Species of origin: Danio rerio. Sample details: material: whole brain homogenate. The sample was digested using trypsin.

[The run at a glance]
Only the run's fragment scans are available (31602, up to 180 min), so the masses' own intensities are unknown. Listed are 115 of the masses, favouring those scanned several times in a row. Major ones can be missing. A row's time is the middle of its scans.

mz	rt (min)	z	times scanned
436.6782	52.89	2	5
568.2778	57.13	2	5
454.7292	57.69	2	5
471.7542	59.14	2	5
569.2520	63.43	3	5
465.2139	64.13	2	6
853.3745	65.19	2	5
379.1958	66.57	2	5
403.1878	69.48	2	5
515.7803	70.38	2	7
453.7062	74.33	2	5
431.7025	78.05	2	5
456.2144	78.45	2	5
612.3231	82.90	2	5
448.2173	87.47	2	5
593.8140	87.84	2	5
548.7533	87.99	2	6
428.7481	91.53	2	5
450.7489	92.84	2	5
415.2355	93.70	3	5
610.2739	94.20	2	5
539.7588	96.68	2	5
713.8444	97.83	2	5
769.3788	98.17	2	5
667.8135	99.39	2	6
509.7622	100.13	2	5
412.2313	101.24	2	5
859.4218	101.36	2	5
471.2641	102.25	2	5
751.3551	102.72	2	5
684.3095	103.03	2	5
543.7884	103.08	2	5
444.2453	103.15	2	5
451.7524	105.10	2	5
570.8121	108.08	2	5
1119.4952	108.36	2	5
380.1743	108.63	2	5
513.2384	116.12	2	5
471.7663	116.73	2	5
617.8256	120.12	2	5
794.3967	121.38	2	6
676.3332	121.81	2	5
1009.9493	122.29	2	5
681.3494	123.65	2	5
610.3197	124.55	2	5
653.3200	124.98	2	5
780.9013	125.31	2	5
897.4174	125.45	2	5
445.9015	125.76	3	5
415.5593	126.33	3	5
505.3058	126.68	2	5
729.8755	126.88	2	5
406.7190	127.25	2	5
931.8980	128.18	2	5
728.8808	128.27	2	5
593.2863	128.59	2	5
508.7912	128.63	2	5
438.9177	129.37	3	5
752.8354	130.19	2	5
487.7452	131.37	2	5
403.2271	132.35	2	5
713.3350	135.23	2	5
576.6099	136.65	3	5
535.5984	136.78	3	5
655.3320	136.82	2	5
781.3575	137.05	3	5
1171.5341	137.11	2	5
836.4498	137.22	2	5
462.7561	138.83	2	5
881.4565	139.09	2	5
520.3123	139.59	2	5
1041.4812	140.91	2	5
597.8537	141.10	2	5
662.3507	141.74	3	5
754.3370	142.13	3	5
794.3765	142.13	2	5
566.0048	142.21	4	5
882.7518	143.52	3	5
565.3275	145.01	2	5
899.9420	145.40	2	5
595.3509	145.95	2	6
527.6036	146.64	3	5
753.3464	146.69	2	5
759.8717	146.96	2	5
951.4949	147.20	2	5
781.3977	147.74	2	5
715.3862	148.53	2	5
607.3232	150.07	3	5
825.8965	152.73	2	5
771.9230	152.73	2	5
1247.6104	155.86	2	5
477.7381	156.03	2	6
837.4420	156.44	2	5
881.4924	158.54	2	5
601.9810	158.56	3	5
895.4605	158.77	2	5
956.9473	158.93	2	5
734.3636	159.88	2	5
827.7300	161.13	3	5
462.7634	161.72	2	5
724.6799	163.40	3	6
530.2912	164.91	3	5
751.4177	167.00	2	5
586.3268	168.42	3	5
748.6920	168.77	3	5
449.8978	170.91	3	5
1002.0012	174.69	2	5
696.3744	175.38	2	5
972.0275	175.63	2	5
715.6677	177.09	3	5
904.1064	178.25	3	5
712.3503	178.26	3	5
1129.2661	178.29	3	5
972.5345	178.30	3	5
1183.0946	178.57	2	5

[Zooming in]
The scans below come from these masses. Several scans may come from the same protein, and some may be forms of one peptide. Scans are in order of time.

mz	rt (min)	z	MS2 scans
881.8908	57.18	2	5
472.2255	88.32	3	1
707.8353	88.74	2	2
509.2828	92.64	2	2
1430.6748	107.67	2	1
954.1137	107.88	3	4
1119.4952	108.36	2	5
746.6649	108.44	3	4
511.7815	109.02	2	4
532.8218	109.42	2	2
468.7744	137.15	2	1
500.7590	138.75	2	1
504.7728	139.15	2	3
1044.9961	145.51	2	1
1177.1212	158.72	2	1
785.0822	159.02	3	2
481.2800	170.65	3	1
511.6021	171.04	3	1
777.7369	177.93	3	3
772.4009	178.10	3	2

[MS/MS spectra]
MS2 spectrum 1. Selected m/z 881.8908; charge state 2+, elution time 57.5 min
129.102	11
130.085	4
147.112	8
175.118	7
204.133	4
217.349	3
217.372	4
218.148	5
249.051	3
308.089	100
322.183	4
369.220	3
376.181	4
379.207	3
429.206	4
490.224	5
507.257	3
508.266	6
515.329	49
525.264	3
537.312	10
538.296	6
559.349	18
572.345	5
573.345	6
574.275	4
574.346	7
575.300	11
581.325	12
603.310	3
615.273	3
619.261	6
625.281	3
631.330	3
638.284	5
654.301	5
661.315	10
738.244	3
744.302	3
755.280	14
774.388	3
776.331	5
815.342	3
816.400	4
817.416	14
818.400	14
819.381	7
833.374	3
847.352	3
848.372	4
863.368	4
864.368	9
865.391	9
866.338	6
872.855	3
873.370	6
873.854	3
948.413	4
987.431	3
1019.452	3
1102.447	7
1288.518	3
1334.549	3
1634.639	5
Ions assigned: 147.112 is y1 +K, 218.148 is y2 +A, 661.315 is y6, 776.331 is y7 +D, 948.413 is y9 +TA, 1019.452 is y10 +A, 1334.549 is y13 +GEE, 1634.639 is y17, 429.206 is b5, 615.273 is b7 +GE, 744.302 is b8 +E, 815.342 is b9 +A, 987.431 is b11 +TA, 1102.447 is b12 +D, 1288.518 is b14 +GE, 129.102 is y1-H2O, 130.085 is y1-NH3, 873.370 is p-NH3^2
Assignment: KAGGDGEEATADGEEQAK
Estimated confidence: 90%
Other candidates: nothing close

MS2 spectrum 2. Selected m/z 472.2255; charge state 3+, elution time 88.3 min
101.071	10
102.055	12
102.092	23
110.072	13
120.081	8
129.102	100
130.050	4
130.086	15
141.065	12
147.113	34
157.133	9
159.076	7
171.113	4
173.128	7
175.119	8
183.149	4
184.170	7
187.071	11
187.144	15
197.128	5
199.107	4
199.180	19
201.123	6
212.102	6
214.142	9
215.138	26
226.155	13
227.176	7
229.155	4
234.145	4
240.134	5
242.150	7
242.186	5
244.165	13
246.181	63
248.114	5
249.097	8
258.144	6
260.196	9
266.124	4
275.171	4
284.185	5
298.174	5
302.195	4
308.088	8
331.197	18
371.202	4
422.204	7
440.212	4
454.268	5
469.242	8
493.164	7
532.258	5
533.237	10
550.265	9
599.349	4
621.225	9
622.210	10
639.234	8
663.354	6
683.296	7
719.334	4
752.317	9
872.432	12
Ions assigned: 147.113 is y1 +K, 275.171 is y2 +Q, 422.204 is y3 +M[+15.9949], 550.265 is y4 +Q, 663.354 is y5 +I, 266.124 is b2 +QH, 639.234 is b5 +EDE, 752.317 is b6 +L, 129.102 is y1-H2O, 130.086 is y1-NH3, 258.144 is y2-NH3, 533.237 is y4-NH3, 599.349 is y5-CH4SO, 248.114 is b2-H2O, 249.097 is b2-NH3, 493.164 is b4-NH3, 621.225 is b5-H2O, 622.210 is b5-NH3, 101.071 is a1, 102.055 is E immonium, 110.072 is H immonium
Assignment: QHEDELIQM[+15.9949]QK
Estimated confidence: 99%
Other candidates: nothing close

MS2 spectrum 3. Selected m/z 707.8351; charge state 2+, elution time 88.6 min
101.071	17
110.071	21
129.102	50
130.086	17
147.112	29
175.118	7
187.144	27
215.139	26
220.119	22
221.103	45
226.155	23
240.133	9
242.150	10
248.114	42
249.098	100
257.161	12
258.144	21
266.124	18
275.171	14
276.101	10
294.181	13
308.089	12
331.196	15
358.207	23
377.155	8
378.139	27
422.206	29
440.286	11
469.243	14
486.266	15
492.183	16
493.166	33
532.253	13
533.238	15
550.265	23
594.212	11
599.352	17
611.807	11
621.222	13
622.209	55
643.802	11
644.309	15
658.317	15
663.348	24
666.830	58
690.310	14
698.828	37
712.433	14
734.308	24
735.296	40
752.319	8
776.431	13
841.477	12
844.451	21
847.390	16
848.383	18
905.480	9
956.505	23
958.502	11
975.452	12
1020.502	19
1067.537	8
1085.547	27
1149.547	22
Same neutral mass as scan 2, at another charge and at about the same time. Recurring here: that scan's b2, b6, y1, y2, y3, y4 and y5.
Ions assigned: 147.112 is y1 +K, 275.171 is y2 +Q, 422.206 is y3 +M[+15.9949], 550.265 is y4 +Q, 663.348 is y5 +I, 776.431 is y6 +L, 905.480 is y7 +E, 1020.502 is y8 +D, 1149.547 is y9 +E, 643.802 is y10^2 +H, 266.124 is b2 +QH, 752.319 is b6, 129.102 is y1-H2O, 130.086 is y1-NH3, 257.161 is y2-H2O, 258.144 is y2-NH3, 358.207 is y3-CH4SO, 486.266 is y4-CH4SO, 532.253 is y4-H2O, 533.238 is y4-NH3, 599.352 is y5-CH4SO, 712.433 is y6-CH4SO, 841.477 is y7-CH4SO, 956.505 is y8-CH4SO, 1085.547 is y9-CH4SO, 611.807 is y10-CH4SO^2, 248.114 is b2-H2O, 249.098 is b2-NH3, 377.155 is b3-H2O, 378.139 is b3-NH3, 492.183 is b4-H2O, 493.166 is b4-NH3, 621.222 is b5-H2O, 622.209 is b5-NH3, 734.308 is b6-H2O, 735.296 is b6-NH3, 847.390 is b7-H2O, 848.383 is b7-NH3, 975.452 is b8-H2O, 101.071 is a1, 698.828 is p-H2O^2, 242.150 is internal IQ, 276.101 is internal QM[+15.9949], 110.071 is H immonium, 644.309 is y10^2 isotope
Assignment: QHEDELIQM[+15.9949]QK
Estimated confidence: 99%
Other candidates: nothing close

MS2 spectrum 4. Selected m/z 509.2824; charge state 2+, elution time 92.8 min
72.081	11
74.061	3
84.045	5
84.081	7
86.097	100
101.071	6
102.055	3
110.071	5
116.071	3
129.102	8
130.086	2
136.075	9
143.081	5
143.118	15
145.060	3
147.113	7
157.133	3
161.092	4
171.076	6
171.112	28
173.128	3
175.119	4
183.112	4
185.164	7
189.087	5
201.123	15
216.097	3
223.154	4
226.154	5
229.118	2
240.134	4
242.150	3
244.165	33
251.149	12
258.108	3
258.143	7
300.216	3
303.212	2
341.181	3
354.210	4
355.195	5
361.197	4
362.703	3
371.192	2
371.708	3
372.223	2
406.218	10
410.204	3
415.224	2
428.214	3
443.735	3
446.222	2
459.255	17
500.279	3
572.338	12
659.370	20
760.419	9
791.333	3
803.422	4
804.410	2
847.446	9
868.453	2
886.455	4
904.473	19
Ions assigned: 147.113 is y1 +K, 244.165 is y2 +P, 372.223 is y3 +Q, 459.255 is y4 +S, 572.338 is y5 +L, 659.370 is y6 +S, 760.419 is y7 +T, 847.446 is y8 +S, 904.473 is y9 +G, 171.112 is b2 +LG, 258.143 is b3 +S, 446.222 is b5 +TS, 129.102 is y1-H2O, 130.086 is y1-NH3, 226.154 is y2-H2O, 354.210 is y3-H2O, 355.195 is y3-NH3, 371.708 is y7-H2O^2, 415.224 is y8-H2O^2, 886.455 is y9-H2O, 443.735 is y9-H2O^2, 240.134 is b3-H2O, 341.181 is b4-H2O, 428.214 is b5-H2O, 143.118 is a2, 500.279 is p-H2O^2, 145.060 is internal GS, 161.092 is internal ST-CO, 171.076 is internal ST-H2O, 173.128 is internal SL-CO, 183.112 is internal SL-H2O, 189.087 is internal ST, 201.123 is internal SL, 216.097 is internal SQ, 74.061 is T immonium, 84.045 is Q-NH3 immonium, 84.081 is K-NH3 immonium, 86.097 is L/I immonium, 101.071 is Q immonium
Assignment: LGSTSLSQPK
Estimated confidence: 99%
Other candidates: nothing close

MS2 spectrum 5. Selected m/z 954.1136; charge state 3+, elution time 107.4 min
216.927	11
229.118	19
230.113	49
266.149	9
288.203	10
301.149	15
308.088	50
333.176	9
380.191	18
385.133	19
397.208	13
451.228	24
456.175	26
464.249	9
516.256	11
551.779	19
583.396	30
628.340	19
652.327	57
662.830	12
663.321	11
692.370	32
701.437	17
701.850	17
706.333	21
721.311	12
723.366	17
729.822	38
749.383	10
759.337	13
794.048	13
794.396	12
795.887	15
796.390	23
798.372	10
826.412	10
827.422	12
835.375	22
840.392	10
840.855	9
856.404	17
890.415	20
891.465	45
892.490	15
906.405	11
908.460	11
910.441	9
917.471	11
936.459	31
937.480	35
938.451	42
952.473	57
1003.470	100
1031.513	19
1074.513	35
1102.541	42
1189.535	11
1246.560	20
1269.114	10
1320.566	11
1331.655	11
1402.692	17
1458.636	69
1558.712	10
Ions assigned: 333.176 is y3 +GEK, 706.333 is y8, 835.375 is y9 +E, 906.405 is y10 +A, 1003.470 is y11 +P, 1074.513 is y12 +A, 1189.535 is y13 +D, 1246.560 is y14 +G, 1458.636 is y16 +PD, 729.822 is y16^2, 230.113 is b3 +SAA, 301.149 is b4 +A, 952.473 is b10, 1331.655 is b14, 1402.692 is b15 +A, 701.850 is b15^2, 721.311 is y16-NH3^2, 380.191 is b5-H2O, 1031.513 is b11-H2O, 516.256 is b11-H2O^2, 266.149 is internal APP, 385.133 is internal PDGD, 451.228 is internal PPANA, 456.175 is internal PDGDA, 652.327 is internal PPKEEA
Assignment: SAAAPPKEEAPPANAPDGDAPAEGSASAGEK
Estimated confidence: 90%
Other candidates: nothing close

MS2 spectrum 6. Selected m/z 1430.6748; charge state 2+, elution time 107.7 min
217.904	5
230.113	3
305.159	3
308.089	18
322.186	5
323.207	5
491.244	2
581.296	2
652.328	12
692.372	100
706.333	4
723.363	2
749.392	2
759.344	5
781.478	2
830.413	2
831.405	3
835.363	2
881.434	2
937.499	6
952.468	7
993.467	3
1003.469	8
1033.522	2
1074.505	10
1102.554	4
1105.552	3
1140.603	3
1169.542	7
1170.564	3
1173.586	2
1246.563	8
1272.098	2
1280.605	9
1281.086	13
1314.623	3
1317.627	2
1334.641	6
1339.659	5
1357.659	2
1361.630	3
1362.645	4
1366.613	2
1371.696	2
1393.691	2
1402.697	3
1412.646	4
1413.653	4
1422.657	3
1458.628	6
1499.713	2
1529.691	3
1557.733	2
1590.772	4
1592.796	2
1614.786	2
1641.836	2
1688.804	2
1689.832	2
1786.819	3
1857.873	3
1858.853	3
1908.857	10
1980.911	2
Same neutral mass as scan 5, in a different charge state and at about the same time. Shared peaks include that scan's b10, b15, y8, y9, y11, y12, y14 and y16.
Ions assigned: 491.244 is y5, 706.333 is y8 +GSA, 835.363 is y9 +E, 1003.469 is y11 +PA, 1074.505 is y12 +A, 1246.563 is y14 +GD, 1458.628 is y16 +PD, 1529.691 is y17 +A, 1908.857 is y21, 1280.605 is y27^2, 230.113 is b3 +SAA, 881.434 is b9, 952.468 is b10 +A, 1402.697 is b15, 1614.786 is b17 +PD, 1786.819 is b19 +GD, 1857.873 is b20 +A, 1272.098 is y27-NH3^2, 1314.623 is b14-NH3, 323.207 is internal PPK, 581.296 is internal PPKEE, 652.328 is internal PPKEEA
Assignment: SAAAPPKEEAPPANAPDGDAPAEGSASAGEK
Estimated confidence: 90%
Other candidates: nothing close

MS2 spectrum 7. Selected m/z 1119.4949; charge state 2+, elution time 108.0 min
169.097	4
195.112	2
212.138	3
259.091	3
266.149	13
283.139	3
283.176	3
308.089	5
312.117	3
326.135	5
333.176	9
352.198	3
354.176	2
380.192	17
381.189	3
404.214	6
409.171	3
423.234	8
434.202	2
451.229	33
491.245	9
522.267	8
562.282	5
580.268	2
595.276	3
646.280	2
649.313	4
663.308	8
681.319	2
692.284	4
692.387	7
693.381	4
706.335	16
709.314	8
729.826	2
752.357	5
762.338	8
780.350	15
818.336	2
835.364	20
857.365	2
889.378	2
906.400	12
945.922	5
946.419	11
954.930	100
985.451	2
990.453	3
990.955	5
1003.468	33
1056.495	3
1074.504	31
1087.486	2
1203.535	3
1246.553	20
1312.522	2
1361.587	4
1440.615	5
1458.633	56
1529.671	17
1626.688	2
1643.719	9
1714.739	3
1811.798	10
Against scan 5, the neutral mass is about 622.34 Da lighter. The peaks in common include that scan's y3, y8, y11, y12, y14, y16 and y16^2. Shifted by that mass: scan 5's b14 to 709.314 (b7 here), b15 to 780.350 (b8 here).
Ions assigned: 333.176 is y3 +GEK, 404.214 is y4 +A, 491.245 is y5 +S, 562.282 is y6 +A, 649.313 is y7 +S, 706.335 is y8 +G, 1003.468 is y11 +PAE, 1074.504 is y12 +A, 1246.553 is y14 +GD, 1361.587 is y15 +D, 1458.633 is y16 +P, 729.826 is y16^2, 1529.671 is y17 +A, 1643.719 is y18 +N, 1714.739 is y19 +A, 1811.798 is y20 +P, 954.930 is y21^2 +P, 990.453 is y22^2 +A, 259.091 is b2 +EE, 595.276 is b6, 709.314 is b7 +N, 780.350 is b8 +A, 985.451 is y11-H2O, 1056.495 is y12-H2O, 1440.615 is y16-H2O, 1626.688 is y18-NH3, 945.922 is y21-H2O^2, 946.419 is y21-NH3^2, 312.117 is b3-H2O, 409.171 is b4-H2O, 692.284 is b7-NH3, 762.338 is b8-H2O, 681.319 is a7, 752.357 is a8, 169.097 is internal AP, 195.112 is internal PP, 266.149 is internal APP, 283.139 is internal PAN, 354.176 is internal PANA, 380.192 is internal PPAN, 451.229 is internal PPANA, 990.955 is y22^2 isotope
Assignment: EEAPPANAPDGDAPAEGSASAGEK
Estimated confidence: 99%
Other candidates: nothing close

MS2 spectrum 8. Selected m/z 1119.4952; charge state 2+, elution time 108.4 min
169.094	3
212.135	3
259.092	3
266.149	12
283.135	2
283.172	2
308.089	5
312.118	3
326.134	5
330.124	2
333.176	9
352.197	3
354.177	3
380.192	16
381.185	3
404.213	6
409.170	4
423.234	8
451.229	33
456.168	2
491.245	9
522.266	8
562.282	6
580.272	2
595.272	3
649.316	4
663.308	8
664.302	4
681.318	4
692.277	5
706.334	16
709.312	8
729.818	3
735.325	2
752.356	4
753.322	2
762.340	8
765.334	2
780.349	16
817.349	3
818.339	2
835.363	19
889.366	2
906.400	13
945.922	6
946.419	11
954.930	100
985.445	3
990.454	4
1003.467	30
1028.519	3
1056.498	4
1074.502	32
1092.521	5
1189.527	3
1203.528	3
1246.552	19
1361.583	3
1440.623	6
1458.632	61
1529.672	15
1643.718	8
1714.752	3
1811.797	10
Same precursor as scan 7 and at about the same time. Recurring here: that scan's y16, y16^2, y17, y18, y19, y20, y21^2 and y22^2.
Ions assigned: 333.176 is y3 +GEK, 404.213 is y4 +A, 491.245 is y5 +S, 562.282 is y6 +A, 649.316 is y7 +S, 706.334 is y8 +G, 1003.467 is y11 +PAE, 1074.502 is y12 +A, 1189.527 is y13 +D, 1246.552 is y14 +G, 1361.583 is y15 +D, 1458.632 is y16 +P, 729.818 is y16^2, 1529.672 is y17 +A, 765.334 is y17^2, 1643.718 is y18 +N, 1714.752 is y19 +A, 1811.797 is y20 +P, 954.930 is y21^2 +P, 990.454 is y22^2 +A, 259.092 is b2 +EE, 595.272 is b6, 709.312 is b7 +N, 780.349 is b8 +A, 985.445 is y11-H2O, 1056.498 is y12-H2O, 1440.623 is y16-H2O, 945.922 is y21-H2O^2, 946.419 is y21-NH3^2, 312.118 is b3-H2O, 409.170 is b4-H2O, 762.340 is b8-H2O, 681.318 is a7, 752.356 is a8, 266.149 is internal APP, 354.177 is internal PANA, 380.192 is internal PPAN, 451.229 is internal PPANA
Assignment: EEAPPANAPDGDAPAEGSASAGEK
Estimated confidence: 99%
Other candidates: nothing close

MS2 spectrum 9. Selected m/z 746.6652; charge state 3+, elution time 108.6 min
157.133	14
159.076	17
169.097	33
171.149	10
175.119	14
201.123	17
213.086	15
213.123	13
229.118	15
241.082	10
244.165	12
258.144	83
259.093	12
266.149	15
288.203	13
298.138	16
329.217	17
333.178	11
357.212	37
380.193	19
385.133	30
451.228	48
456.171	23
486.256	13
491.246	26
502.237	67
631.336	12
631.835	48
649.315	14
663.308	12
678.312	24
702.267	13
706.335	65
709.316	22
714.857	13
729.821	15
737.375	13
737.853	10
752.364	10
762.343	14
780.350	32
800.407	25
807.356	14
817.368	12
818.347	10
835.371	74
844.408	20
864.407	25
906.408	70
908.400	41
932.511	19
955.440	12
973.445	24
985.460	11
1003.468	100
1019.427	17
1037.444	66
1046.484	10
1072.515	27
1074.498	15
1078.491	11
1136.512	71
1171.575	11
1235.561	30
Same neutral mass as scan 7, in a different charge state. Shared peaks include scan 7's b8, y3, y5, y7, y8, y11, y12 and y16^2.
Ions assigned: 333.178 is y3 +GEK, 491.246 is y5 +SA, 649.315 is y7 +SA, 706.335 is y8 +G, 835.371 is y9 +E, 906.408 is y10 +A, 1003.468 is y11 +P, 502.237 is y11^2, 1074.498 is y12 +A, 729.821 is y16^2, 259.093 is b2 +EE, 709.316 is b7, 780.350 is b8 +A, 258.144 is y2-H2O, 817.368 is y9-H2O, 818.347 is y9-NH3, 985.460 is y11-H2O, 241.082 is b2-H2O, 762.343 is b8-H2O, 169.097 is internal AP, 213.086 is internal PD, 266.149 is internal APP, 298.138 is internal EAP, 380.193 is internal PPAN, 385.133 is internal PDGD, 451.228 is internal PPANA, 456.171 is internal PDGDA
Assignment: EEAPPANAPDGDAPAEGSASAGEK
Estimated confidence: 90%
Other candidates: nothing close
Likely interfering peptide: TGVVVETEGEM[+15.9949]TPK (2+), giving 159.076 is b2, 244.165 is y2, 357.212 is b4, 678.312 is y6, 807.356 is y7, 908.400 is y8, 1037.444 is y9, 1136.512 is y10

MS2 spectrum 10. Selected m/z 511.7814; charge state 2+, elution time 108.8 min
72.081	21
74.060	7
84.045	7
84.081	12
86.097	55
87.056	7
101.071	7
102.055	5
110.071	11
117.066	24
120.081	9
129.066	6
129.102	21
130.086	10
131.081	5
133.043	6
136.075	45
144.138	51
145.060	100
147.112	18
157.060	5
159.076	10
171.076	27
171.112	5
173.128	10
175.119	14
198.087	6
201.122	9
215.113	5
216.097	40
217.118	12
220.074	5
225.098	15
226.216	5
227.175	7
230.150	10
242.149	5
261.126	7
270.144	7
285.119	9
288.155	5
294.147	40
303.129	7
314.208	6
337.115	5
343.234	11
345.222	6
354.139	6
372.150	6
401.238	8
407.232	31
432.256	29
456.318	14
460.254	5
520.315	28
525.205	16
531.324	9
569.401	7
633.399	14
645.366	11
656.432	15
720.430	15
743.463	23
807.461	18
Ions assigned: 147.112 is y1 +K, 294.147 is y2 +M[+15.9949], 407.232 is y3 +I, 520.315 is y4 +I, 633.399 is y5 +I, 720.430 is y6 +S, 807.461 is y7 +S, 145.060 is b2 +SG, 216.097 is b3 +A, 303.129 is b4 +S, 129.102 is y1-H2O, 130.086 is y1-NH3, 230.150 is y2-CH4SO, 343.234 is y3-CH4SO, 456.318 is y4-CH4SO, 569.401 is y5-CH4SO, 656.432 is y6-CH4SO, 743.463 is y7-CH4SO, 198.087 is b3-H2O, 285.119 is b4-H2O, 372.150 is b5-H2O, 117.066 is a2, 101.071 is internal GA-CO, 129.066 is internal GA, 131.081 is internal AS-CO, 159.076 is internal AS, 173.128 is internal SI-CO, 201.122 is internal SI, 227.175 is internal II, 261.126 is internal IM[+15.9949], 270.144 is internal SSI-H2O, 288.155 is internal SSI, 314.208 is internal SII, 401.238 is internal SSII, 84.081 is K-NH3 immonium, 86.097 is L/I immonium
Assignment: SGASSIIIM[+15.9949]K
Estimated confidence: 99%
Other candidates: nothing close
Likely interfering peptide: SHNGEPTYNVSIGR (3+), giving 175.119 is y1, 225.098 is b2, 345.222 is y3, 432.256 is y4, 525.205 is b5, 531.324 is y5, 645.366 is y6

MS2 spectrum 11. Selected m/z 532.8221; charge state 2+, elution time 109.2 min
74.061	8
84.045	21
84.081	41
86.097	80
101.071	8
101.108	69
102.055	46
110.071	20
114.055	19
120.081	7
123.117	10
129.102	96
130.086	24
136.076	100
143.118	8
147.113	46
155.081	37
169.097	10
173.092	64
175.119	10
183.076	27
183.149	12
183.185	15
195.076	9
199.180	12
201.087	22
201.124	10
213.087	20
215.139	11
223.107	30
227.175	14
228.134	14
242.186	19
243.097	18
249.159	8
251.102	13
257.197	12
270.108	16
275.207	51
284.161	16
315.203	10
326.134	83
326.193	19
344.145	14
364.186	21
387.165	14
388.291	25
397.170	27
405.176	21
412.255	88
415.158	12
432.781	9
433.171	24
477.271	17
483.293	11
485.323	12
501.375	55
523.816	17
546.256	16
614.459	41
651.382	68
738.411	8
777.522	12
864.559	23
Ions assigned: 147.113 is y1 +K, 275.207 is y2 +K, 388.291 is y3 +I, 501.375 is y4 +L, 614.459 is y5 +I, 777.522 is y6 +Y, 864.559 is y7 +S, 432.781 is y7^2, 201.087 is b2 +EA, 129.102 is y1-H2O, 130.086 is y1-NH3, 257.197 is y2-H2O, 183.076 is b2-H2O, 270.108 is b3-H2O, 433.171 is b4-H2O, 546.256 is b5-H2O, 102.055 is a1, 173.092 is a2, 523.816 is p-H2O^2, 199.180 is internal IL-CO, 223.107 is internal SY-CO, 227.175 is internal IL, 242.186 is internal IK, 251.102 is internal SY, 364.186 is internal SYI, 477.271 is internal SYIL, 84.045 is E-H2O immonium, 84.081 is K-NH3 immonium, 86.097 is L/I immonium, 101.108 is K immonium, 136.076 is Y immonium
Assignment: EASYILIKK
Estimated confidence: 99%
Other candidates: nothing close

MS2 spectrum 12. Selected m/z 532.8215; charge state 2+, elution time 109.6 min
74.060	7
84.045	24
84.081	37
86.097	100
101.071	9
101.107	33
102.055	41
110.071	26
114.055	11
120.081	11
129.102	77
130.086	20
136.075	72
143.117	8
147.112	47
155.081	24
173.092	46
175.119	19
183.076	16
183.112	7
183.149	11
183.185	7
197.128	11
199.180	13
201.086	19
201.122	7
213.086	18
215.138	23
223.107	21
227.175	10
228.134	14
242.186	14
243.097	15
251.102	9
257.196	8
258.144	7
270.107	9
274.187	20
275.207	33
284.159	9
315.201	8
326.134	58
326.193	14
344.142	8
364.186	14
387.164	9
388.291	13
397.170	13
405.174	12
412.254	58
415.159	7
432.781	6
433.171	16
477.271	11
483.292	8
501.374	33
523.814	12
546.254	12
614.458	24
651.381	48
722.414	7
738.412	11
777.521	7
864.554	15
The same precursor as scan 11 and at about the same time. The peaks in common include that scan's y1, y2, y3, y4, y5, y6, y7 and y7^2.
Ions assigned: 147.112 is y1 +K, 275.207 is y2 +K, 388.291 is y3 +I, 501.374 is y4 +L, 614.458 is y5 +I, 777.521 is y6 +Y, 864.554 is y7 +S, 432.781 is y7^2, 201.086 is b2 +EA, 129.102 is y1-H2O, 130.086 is y1-NH3, 257.196 is y2-H2O, 183.076 is b2-H2O, 270.107 is b3-H2O, 433.171 is b4-H2O, 546.254 is b5-H2O, 102.055 is a1, 173.092 is a2, 523.814 is p-H2O^2, 199.180 is internal IL-CO, 223.107 is internal SY-CO, 227.175 is internal IL, 242.186 is internal IK, 251.102 is internal SY, 364.186 is internal SYI, 477.271 is internal SYIL, 84.045 is E-H2O immonium, 84.081 is K-NH3 immonium, 86.097 is L/I immonium, 101.107 is K immonium, 136.075 is Y immonium
Assignment: EASYILIKK
Estimated confidence: 99%
Other candidates: nothing close

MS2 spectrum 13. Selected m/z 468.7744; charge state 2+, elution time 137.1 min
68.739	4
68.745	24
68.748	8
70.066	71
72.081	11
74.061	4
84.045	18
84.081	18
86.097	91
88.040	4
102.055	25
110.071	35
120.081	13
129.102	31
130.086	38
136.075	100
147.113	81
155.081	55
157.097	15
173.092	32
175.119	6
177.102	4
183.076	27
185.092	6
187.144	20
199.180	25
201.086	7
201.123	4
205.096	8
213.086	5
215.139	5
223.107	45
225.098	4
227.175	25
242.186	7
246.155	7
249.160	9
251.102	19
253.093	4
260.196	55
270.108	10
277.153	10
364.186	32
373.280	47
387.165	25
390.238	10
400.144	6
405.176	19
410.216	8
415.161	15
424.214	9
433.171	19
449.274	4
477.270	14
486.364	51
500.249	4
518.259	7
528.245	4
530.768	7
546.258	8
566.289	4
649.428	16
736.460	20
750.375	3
Relative to scan 12, the neutral mass is about 128.09 Da lighter. The peaks in common include that scan's b2 and y1. Moved by the same mass: scan 12's y3 to 260.196 (y2 here), y4 to 373.280 (y3 here), y5 to 486.364 (y4 here), y6 to 649.428 (y5 here), y7 to 736.460 (y6 here).
Ions assigned: 147.113 is y1 +K, 260.196 is y2 +I, 373.280 is y3 +L, 486.364 is y4 +I, 649.428 is y5 +Y, 736.460 is y6 +S, 201.086 is b2 +EA, 129.102 is y1-H2O, 130.086 is y1-NH3, 242.186 is y2-H2O, 183.076 is b2-H2O, 270.108 is b3-H2O, 433.171 is b4-H2O, 546.258 is b5-H2O, 102.055 is a1, 173.092 is a2, 199.180 is internal IL-CO, 223.107 is internal SY-CO, 227.175 is internal IL, 249.160 is internal YI-CO, 251.102 is internal SY, 277.153 is internal YI, 364.186 is internal SYI, 390.238 is internal YIL, 477.270 is internal SYIL, 84.045 is E-H2O immonium, 84.081 is K-NH3 immonium, 86.097 is L/I immonium, 136.075 is Y immonium
Assignment: EASYILIK
Estimated confidence: 99%
Other candidates: nothing close

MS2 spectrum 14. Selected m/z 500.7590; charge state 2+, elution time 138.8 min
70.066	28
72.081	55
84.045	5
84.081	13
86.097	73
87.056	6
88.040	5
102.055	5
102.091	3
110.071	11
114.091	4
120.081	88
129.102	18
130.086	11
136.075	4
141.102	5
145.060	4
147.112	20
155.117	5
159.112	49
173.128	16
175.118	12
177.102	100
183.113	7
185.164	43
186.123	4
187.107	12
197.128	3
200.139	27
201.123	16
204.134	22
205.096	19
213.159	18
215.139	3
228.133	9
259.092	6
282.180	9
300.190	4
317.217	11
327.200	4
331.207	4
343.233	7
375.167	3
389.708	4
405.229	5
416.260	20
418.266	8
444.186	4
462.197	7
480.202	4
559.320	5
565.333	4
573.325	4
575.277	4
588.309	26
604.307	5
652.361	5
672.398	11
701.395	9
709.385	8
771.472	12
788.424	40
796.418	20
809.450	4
Ions assigned: 147.112 is y1 +K, 204.134 is y2 +G, 317.217 is y3 +I, 418.266 is y4 +T, 565.333 is y5 +F, 652.361 is y6 +S, 709.385 is y7 +G, 796.418 is y8 +S, 205.096 is b2 +GF, 129.102 is y1-H2O, 130.086 is y1-NH3, 186.123 is y2-H2O, 187.107 is y2-NH3, 300.190 is y3-NH3, 389.708 is y8-H2O^2, 177.102 is a2, 145.060 is internal SG, 197.128 is internal TI-H2O, 215.139 is internal TI, 84.081 is K-NH3 immonium, 86.097 is L/I immonium, 120.081 is F immonium
Assignment: GFSGSFTIGK
Estimated confidence: 99%
Other candidates: nothing close
Likely interfering peptide: NIVLVEGVR (2+), giving 175.118 is y1, 228.133 is b2, 327.200 is b3, 331.207 is y3, 559.320 is y5, 672.398 is y6, 771.472 is y7

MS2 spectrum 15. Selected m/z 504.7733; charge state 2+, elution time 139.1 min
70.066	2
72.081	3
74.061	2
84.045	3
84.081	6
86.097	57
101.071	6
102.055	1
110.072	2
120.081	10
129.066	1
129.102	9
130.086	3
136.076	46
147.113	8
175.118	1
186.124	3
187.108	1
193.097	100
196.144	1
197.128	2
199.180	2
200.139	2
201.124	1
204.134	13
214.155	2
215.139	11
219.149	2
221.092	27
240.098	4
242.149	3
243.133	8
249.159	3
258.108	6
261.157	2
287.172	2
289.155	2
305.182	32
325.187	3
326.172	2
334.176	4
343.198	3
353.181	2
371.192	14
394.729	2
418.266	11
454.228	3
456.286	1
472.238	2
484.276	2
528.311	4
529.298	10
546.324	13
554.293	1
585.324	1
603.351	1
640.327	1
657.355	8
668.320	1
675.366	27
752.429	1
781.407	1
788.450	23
Ions assigned: 147.113 is y1 +K, 204.134 is y2 +G, 305.182 is y3 +T, 418.266 is y4 +I, 546.324 is y5 +Q, 675.366 is y6 +E, 788.450 is y7 +L, 394.729 is y7^2, 221.092 is b2 +GY, 334.176 is b3 +L, 129.102 is y1-H2O, 130.086 is y1-NH3, 186.124 is y2-H2O, 187.108 is y2-NH3, 287.172 is y3-H2O, 201.124 is y4-NH3^2, 528.311 is y5-H2O, 529.298 is y5-NH3, 657.355 is y6-H2O, 193.097 is a2, 197.128 is internal IT-H2O, 214.155 is internal QI-CO, 215.139 is internal IT, 240.098 is internal EQ-H2O, 242.149 is internal QI, 243.133 is internal LE, 258.108 is internal EQ, 325.187 is internal QIT-H2O, 343.198 is internal QIT, 353.181 is internal LEQ-H2O, 371.192 is internal LEQ, 472.238 is internal EQIT, 484.276 is internal LEQI, 74.061 is T immonium, 84.045 is E-H2O immonium, 84.081 is K-NH3 immonium, 86.097 is L/I immonium, 101.071 is Q immonium, 102.055 is E immonium, 136.076 is Y immonium
Assignment: GYLEQITGK
Estimated confidence: 99%
Other candidates: nothing close

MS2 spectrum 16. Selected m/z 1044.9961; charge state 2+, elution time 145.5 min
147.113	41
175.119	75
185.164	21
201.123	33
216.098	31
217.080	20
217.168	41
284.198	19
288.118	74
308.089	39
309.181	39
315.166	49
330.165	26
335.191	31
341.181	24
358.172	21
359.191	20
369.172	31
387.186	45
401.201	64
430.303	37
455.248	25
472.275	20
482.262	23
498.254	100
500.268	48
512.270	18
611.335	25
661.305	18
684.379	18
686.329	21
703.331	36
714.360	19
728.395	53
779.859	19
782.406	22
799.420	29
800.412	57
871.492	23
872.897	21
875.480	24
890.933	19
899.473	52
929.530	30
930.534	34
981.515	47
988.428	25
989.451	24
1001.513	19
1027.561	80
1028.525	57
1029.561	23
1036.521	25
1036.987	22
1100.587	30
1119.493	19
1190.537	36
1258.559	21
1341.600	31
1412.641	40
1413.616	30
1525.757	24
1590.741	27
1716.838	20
Ions assigned: 147.113 is y1 +K, 335.191 is y3 +TS, 498.254 is y4 +Y, 611.335 is y5 +I, 1258.559 is y10, 201.123 is b2 +IS, 330.165 is b3 +E, 401.201 is b4 +A, 500.268 is b5 +V, 1341.600 is y11-CH4SO, 482.262 is b5-H2O, 472.275 is a5
Assignment: ISEAVLAM[+15.9949]QENM[+15.9949]EIYTSK
Estimated confidence: 99%
Other candidates: nothing close

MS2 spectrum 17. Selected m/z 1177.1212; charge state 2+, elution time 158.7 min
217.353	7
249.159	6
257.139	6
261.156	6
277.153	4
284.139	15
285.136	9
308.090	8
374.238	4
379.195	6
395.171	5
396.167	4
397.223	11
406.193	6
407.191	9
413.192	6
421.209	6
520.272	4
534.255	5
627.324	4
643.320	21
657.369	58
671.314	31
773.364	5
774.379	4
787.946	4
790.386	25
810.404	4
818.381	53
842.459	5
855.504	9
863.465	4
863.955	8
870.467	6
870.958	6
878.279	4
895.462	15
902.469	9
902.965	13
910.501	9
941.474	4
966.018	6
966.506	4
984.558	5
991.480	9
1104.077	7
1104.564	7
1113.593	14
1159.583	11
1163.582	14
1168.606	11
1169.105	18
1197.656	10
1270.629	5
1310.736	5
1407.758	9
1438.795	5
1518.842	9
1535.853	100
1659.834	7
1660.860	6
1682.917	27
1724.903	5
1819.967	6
Ions assigned: 855.504 is y7, 984.558 is y8 +E, 1197.656 is y10 +NV, 1310.736 is y11 +L, 1438.795 is y12 +Q, 1535.853 is y13 +P, 1682.917 is y14 +F, 1819.967 is y15 +H, 910.501 is y15^2, 277.153 is b2 +YL, 406.193 is b3 +E, 534.255 is b4 +Q, 671.314 is b5 +H, 818.381 is b6 +F, 1270.629 is b10, 1104.077 is b18^2, 1518.842 is y13-NH3, 966.018 is y16-NH3^2, 249.159 is a2, 643.320 is a5, 790.386 is a6, 1168.606 is p-NH3^2, 257.139 is internal HF-CO, 285.136 is internal HF, 413.192 is internal QHF, 1169.105 is p-NH3^2 isotope
Assignment: YLEQHFPQLNVENRPDILK
Estimated confidence: 99%
Other candidates: nothing close

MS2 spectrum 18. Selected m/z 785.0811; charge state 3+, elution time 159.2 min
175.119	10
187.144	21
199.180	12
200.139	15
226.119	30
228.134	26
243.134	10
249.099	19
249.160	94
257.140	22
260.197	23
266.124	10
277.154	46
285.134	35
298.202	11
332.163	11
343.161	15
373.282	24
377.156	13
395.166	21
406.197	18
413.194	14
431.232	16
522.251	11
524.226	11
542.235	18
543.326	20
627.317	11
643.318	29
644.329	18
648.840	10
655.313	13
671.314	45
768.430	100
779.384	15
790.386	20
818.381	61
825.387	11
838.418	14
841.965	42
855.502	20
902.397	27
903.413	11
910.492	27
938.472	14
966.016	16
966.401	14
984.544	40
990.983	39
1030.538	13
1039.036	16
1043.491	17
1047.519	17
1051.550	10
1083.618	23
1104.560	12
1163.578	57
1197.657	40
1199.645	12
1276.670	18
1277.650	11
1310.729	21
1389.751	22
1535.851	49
Same neutral mass as scan 17, at another charge and at about the same time. Shared peaks include scan 17's b5, b6, y7, y8, y10, y11, y13 and y15^2.
Ions assigned: 260.197 is y2 +LK, 373.282 is y3 +I, 187.144 is y3^2, 855.502 is y7, 984.544 is y8 +E, 1083.618 is y9 +V, 1197.657 is y10 +N, 1310.729 is y11 +L, 1535.851 is y13 +PQ, 768.430 is y13^2, 841.965 is y14^2 +F, 910.492 is y15^2 +H, 1039.036 is y17^2 +EQ, 277.154 is b2 +YL, 406.197 is b3 +E, 671.314 is b5 +QH, 818.381 is b6 +F, 1043.491 is b8 +PQ, 522.251 is b8^2, 990.983 is b16^2, 1047.519 is b17^2 +I, 966.016 is y16-NH3^2, 1030.538 is y17-NH3^2, 249.160 is a2, 643.318 is a5, 790.386 is a6, 200.139 is internal LN-CO, 226.119 is internal PQ, 228.134 is internal LN, 243.134 is internal LE, 257.140 is internal HF-CO, 266.124 is internal QH, 285.134 is internal HF, 343.161 is internal NVE, 377.156 is internal EQH-H2O, 395.166 is internal EQH, 413.194 is internal QHF, 542.235 is internal EQHF
Assignment: YLEQHFPQLNVENRPDILK
Estimated confidence: 99%
Other candidates: nothing close

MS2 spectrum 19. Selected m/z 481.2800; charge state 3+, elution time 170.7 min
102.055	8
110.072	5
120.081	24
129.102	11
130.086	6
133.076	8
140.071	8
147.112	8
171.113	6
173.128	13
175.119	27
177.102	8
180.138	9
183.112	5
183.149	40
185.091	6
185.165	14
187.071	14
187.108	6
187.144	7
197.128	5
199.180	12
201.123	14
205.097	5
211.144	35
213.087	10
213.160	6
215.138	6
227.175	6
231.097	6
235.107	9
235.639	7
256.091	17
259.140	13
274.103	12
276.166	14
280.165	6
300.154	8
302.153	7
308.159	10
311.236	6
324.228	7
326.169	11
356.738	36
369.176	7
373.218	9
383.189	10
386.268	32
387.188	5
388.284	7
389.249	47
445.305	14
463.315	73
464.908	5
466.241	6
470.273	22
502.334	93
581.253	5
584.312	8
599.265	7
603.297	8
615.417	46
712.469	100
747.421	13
Ions assigned: 175.119 is y1 +R, 276.166 is y2 +T, 389.249 is y3 +I, 502.334 is y4 +I, 615.417 is y5 +L, 712.469 is y6 +P, 356.738 is y6^2, 231.097 is b2 +ET, 259.140 is y2-NH3, 213.087 is b2-H2O, 326.169 is b3-H2O, 383.189 is b4-H2O, 599.265 is b6-H2O, 102.055 is a1, 171.113 is internal LG, 173.128 is internal SL-CO, 183.112 is internal SL-H2O, 183.149 is internal LP-CO, 187.071 is internal GE, 187.144 is internal TL-CO, 197.128 is internal TL-H2O, 199.180 is internal LI-CO, 201.123 is internal SL, 211.144 is internal LP, 215.138 is internal TL, 227.175 is internal LI, 256.091 is internal GES-H2O, 274.103 is internal GES, 300.154 is internal LGE, 324.228 is internal LPL, 387.188 is internal LGES
Assignment: ETLGESLPLIITR
Estimated confidence: 99%
Other candidates: nothing close

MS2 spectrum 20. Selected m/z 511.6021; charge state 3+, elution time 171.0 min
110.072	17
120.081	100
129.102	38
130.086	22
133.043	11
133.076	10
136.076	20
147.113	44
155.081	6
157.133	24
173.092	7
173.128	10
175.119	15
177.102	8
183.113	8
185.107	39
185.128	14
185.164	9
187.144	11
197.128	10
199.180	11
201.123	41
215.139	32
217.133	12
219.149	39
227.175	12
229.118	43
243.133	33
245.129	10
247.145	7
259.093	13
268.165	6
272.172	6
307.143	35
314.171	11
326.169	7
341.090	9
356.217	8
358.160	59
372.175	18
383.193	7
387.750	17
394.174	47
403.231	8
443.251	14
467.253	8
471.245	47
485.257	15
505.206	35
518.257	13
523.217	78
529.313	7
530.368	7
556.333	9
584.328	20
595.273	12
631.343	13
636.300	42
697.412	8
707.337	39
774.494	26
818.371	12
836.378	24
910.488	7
Ions assigned: 147.113 is y1 +K, 307.143 is y2 +C[+57.0215], 394.174 is y3 +S, 523.217 is y4 +E, 636.300 is y5 +I, 707.337 is y6 +A, 836.378 is y7 +E, 229.118 is b2 +VE, 358.160 is b3 +E, 471.245 is b4 +I, 584.328 is b5 +I, 697.412 is b6 +L, 129.102 is y1-H2O, 130.086 is y1-NH3, 505.206 is y4-H2O, 818.371 is y7-H2O, 201.123 is a2, 443.251 is a4, 556.333 is a5, 157.133 is internal AI-CO, 185.128 is internal AI, 199.180 is internal II-CO, 215.139 is internal EI-CO, 227.175 is internal II, 243.133 is internal EI, 259.093 is internal EE, 314.171 is internal LEA, 356.217 is internal EII, 372.175 is internal EEI, 485.257 is internal EEII, 133.043 is C(cam) immonium
Assignment: VEEIILEAIESC[+57.0215]K
Estimated confidence: 99%
Other candidates: nothing close

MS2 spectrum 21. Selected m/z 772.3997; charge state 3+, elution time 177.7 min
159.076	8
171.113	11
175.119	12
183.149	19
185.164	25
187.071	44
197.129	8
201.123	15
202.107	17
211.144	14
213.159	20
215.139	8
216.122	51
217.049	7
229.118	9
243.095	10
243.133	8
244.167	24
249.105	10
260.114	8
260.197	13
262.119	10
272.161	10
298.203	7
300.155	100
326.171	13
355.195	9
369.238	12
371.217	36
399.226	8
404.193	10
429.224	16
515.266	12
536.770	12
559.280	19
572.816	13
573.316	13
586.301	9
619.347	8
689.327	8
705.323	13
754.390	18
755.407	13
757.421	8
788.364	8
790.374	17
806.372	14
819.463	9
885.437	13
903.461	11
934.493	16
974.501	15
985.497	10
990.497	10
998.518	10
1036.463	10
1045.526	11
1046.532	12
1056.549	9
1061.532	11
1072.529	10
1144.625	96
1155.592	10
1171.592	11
Ions assigned: 244.167 is y2 +PK, 689.327 is y6, 790.374 is y7 +T, 903.461 is y8 +I, 974.501 is y9 +A, 1045.526 is y10 +A, 1144.625 is y11 +V, 572.816 is y11^2, 213.159 is b2 +VL, 757.421 is b8, 1072.529 is b11 +EDA, 1171.592 is b12 +V, 355.195 is y3-H2O, 885.437 is y8-H2O, 185.164 is a2, 573.316 is y11^2 isotope, 1046.532 is y10 isotope
Assignment: VLM[+15.9949]GGGLLEDAVVAAITAMNEPK
Estimated confidence: 90%
Other candidates: nothing close

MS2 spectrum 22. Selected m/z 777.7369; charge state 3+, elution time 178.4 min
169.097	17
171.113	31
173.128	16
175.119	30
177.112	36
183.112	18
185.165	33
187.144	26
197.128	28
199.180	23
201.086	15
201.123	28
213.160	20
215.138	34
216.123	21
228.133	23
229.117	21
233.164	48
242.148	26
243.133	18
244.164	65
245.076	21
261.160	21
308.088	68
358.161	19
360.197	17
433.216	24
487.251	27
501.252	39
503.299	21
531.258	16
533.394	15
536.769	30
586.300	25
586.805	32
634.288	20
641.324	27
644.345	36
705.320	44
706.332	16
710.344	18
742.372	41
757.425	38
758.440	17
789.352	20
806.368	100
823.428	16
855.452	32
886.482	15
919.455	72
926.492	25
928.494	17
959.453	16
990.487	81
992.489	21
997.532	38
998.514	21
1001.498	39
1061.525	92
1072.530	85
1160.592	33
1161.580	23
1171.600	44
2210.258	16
Against scan 21, this peptide measures about 16.01 Da heavier. Recurring here: that scan's b2, b8, b11, b12 and y2. Moved by the same mass: scan 21's y7 to 806.368, y8 to 919.455, y10 to 1061.525.
Ions assigned: 244.164 is y2 +PK, 487.251 is y4 +NE, 634.288 is y5 +M[+15.9949], 705.320 is y6 +A, 806.368 is y7 +T, 919.455 is y8 +I, 990.487 is y9 +A, 1061.525 is y10 +A, 1160.592 is y11 +V, 213.160 is b2 +VL, 360.197 is b3 +M[+15.9949], 531.258 is b6 +GGG, 644.345 is b7 +L, 757.425 is b8 +L, 886.482 is b9 +E, 1001.498 is b10 +D, 1072.530 is b11 +A, 1171.600 is b12 +V, 641.324 is y6-CH4SO, 742.372 is y7-CH4SO, 789.352 is y7-NH3, 855.452 is y8-CH4SO, 926.492 is y9-CH4SO, 997.532 is y10-CH4SO, 185.165 is a2, 171.113 is internal GL, 187.144 is internal IT-CO, 197.128 is internal IT-H2O, 215.138 is internal IT, 228.133 is internal GGL, 242.148 is internal VAA, 243.133 is internal LE, 245.076 is internal ED, 358.161 is internal LED
Assignment: VLM[+15.9949]GGGLLEDAVVAAITAM[+15.9949]NEPK
Estimated confidence: 99%
Other candidates: nothing close

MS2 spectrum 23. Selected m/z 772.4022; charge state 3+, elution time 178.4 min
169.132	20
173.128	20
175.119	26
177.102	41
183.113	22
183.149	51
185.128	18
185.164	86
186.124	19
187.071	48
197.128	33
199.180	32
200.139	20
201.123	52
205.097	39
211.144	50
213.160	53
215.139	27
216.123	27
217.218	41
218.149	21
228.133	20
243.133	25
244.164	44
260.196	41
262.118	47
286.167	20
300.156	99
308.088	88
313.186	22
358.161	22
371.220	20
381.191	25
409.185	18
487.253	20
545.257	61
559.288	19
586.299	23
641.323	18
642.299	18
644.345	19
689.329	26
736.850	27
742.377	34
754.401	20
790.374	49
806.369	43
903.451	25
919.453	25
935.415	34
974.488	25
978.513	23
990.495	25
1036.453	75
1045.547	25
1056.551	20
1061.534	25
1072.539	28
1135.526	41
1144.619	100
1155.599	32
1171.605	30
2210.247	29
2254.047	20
Same precursor as scan 21. The peaks in common include scan 21's b12, y2, y6, y7, y8, y9, y10 and y11.
Ions assigned: 244.164 is y2 +PK, 487.253 is y4 +NE, 689.329 is y6 +AM, 790.374 is y7 +T, 903.451 is y8 +I, 974.488 is y9 +A, 1045.547 is y10 +A, 1144.619 is y11 +V, 978.513 is y20^2, 213.160 is b2 +VL, 644.345 is b7, 1072.539 is b11, 1171.605 is b12 +V, 185.164 is a2, 228.133 is internal GGL, 358.161 is internal LED
Assignment: VLM[+15.9949]GGGLLEDAVVAAITAMNEPK
Estimated confidence: 99%
Other candidates: nothing close
Likely interfering peptide: GFGFVTFENPDDAK (2+), giving 205.097 is b2, 218.149 is y2, 262.118 is b3, 409.185 is b4, 545.257 is y5, 935.415 is y8, 1135.526 is y10

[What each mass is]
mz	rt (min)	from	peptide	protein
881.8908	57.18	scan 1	KAGGDGEEATADGEEQAK	hp1bp3
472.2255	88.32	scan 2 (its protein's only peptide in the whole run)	QHEDELIQM[+15.9949]QK	tpm3 (rests on one peptide)
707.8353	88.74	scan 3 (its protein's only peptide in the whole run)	QHEDELIQM[+15.9949]QK	tpm3 (rests on one peptide)
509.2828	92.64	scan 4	LGSTSLSQPK	hp1bp3
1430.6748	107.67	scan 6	SAAAPPKEEAPPANAPDGDAPAEGSASAGEK	hp1bp3
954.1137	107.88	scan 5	SAAAPPKEEAPPANAPDGDAPAEGSASAGEK	hp1bp3
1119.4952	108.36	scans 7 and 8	EEAPPANAPDGDAPAEGSASAGEK	hp1bp3
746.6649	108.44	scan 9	EEAPPANAPDGDAPAEGSASAGEK	hp1bp3
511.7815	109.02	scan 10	SGASSIIIM[+15.9949]K	hp1bp3
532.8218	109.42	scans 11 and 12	EASYILIKK	hp1bp3
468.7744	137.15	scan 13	EASYILIK	hp1bp3
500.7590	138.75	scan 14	GFSGSFTIGK	hp1bp3
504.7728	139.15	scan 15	GYLEQITGK	hp1bp3
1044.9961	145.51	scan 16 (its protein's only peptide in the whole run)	ISEAVLAM[+15.9949]QENM[+15.9949]EIYTSK	gpc1 (rests on one peptide)
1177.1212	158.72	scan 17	YLEQHFPQLNVENRPDILK	hp1bp3
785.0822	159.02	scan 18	YLEQHFPQLNVENRPDILK	hp1bp3
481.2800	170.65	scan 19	ETLGESLPLIITR	hp1bp3
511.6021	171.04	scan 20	VEEIILEAIESC[+57.0215]K	hp1bp3
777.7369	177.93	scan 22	VLM[+15.9949]GGGLLEDAVVAAITAM[+15.9949]NEPK	hp1bp3
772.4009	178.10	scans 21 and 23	VLM[+15.9949]GGGLLEDAVVAAITAMNEPK	hp1bp3

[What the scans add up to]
- Scans 1, 4, 5, 6, 7, 8, 9, 10, 11, 12, 13, 14, 15, 17, 18, 19, 20, 21, 22 and 23: 13 peptides of Heterochromatin protein 1-binding protein 3 (hp1bp3, A0A8M1NV21). These scans cover residues 6-36, 53-70, 128-150, 154-163, 202-211, 225-237, 243-270, 280-288 and 303-325 of its 549 residues.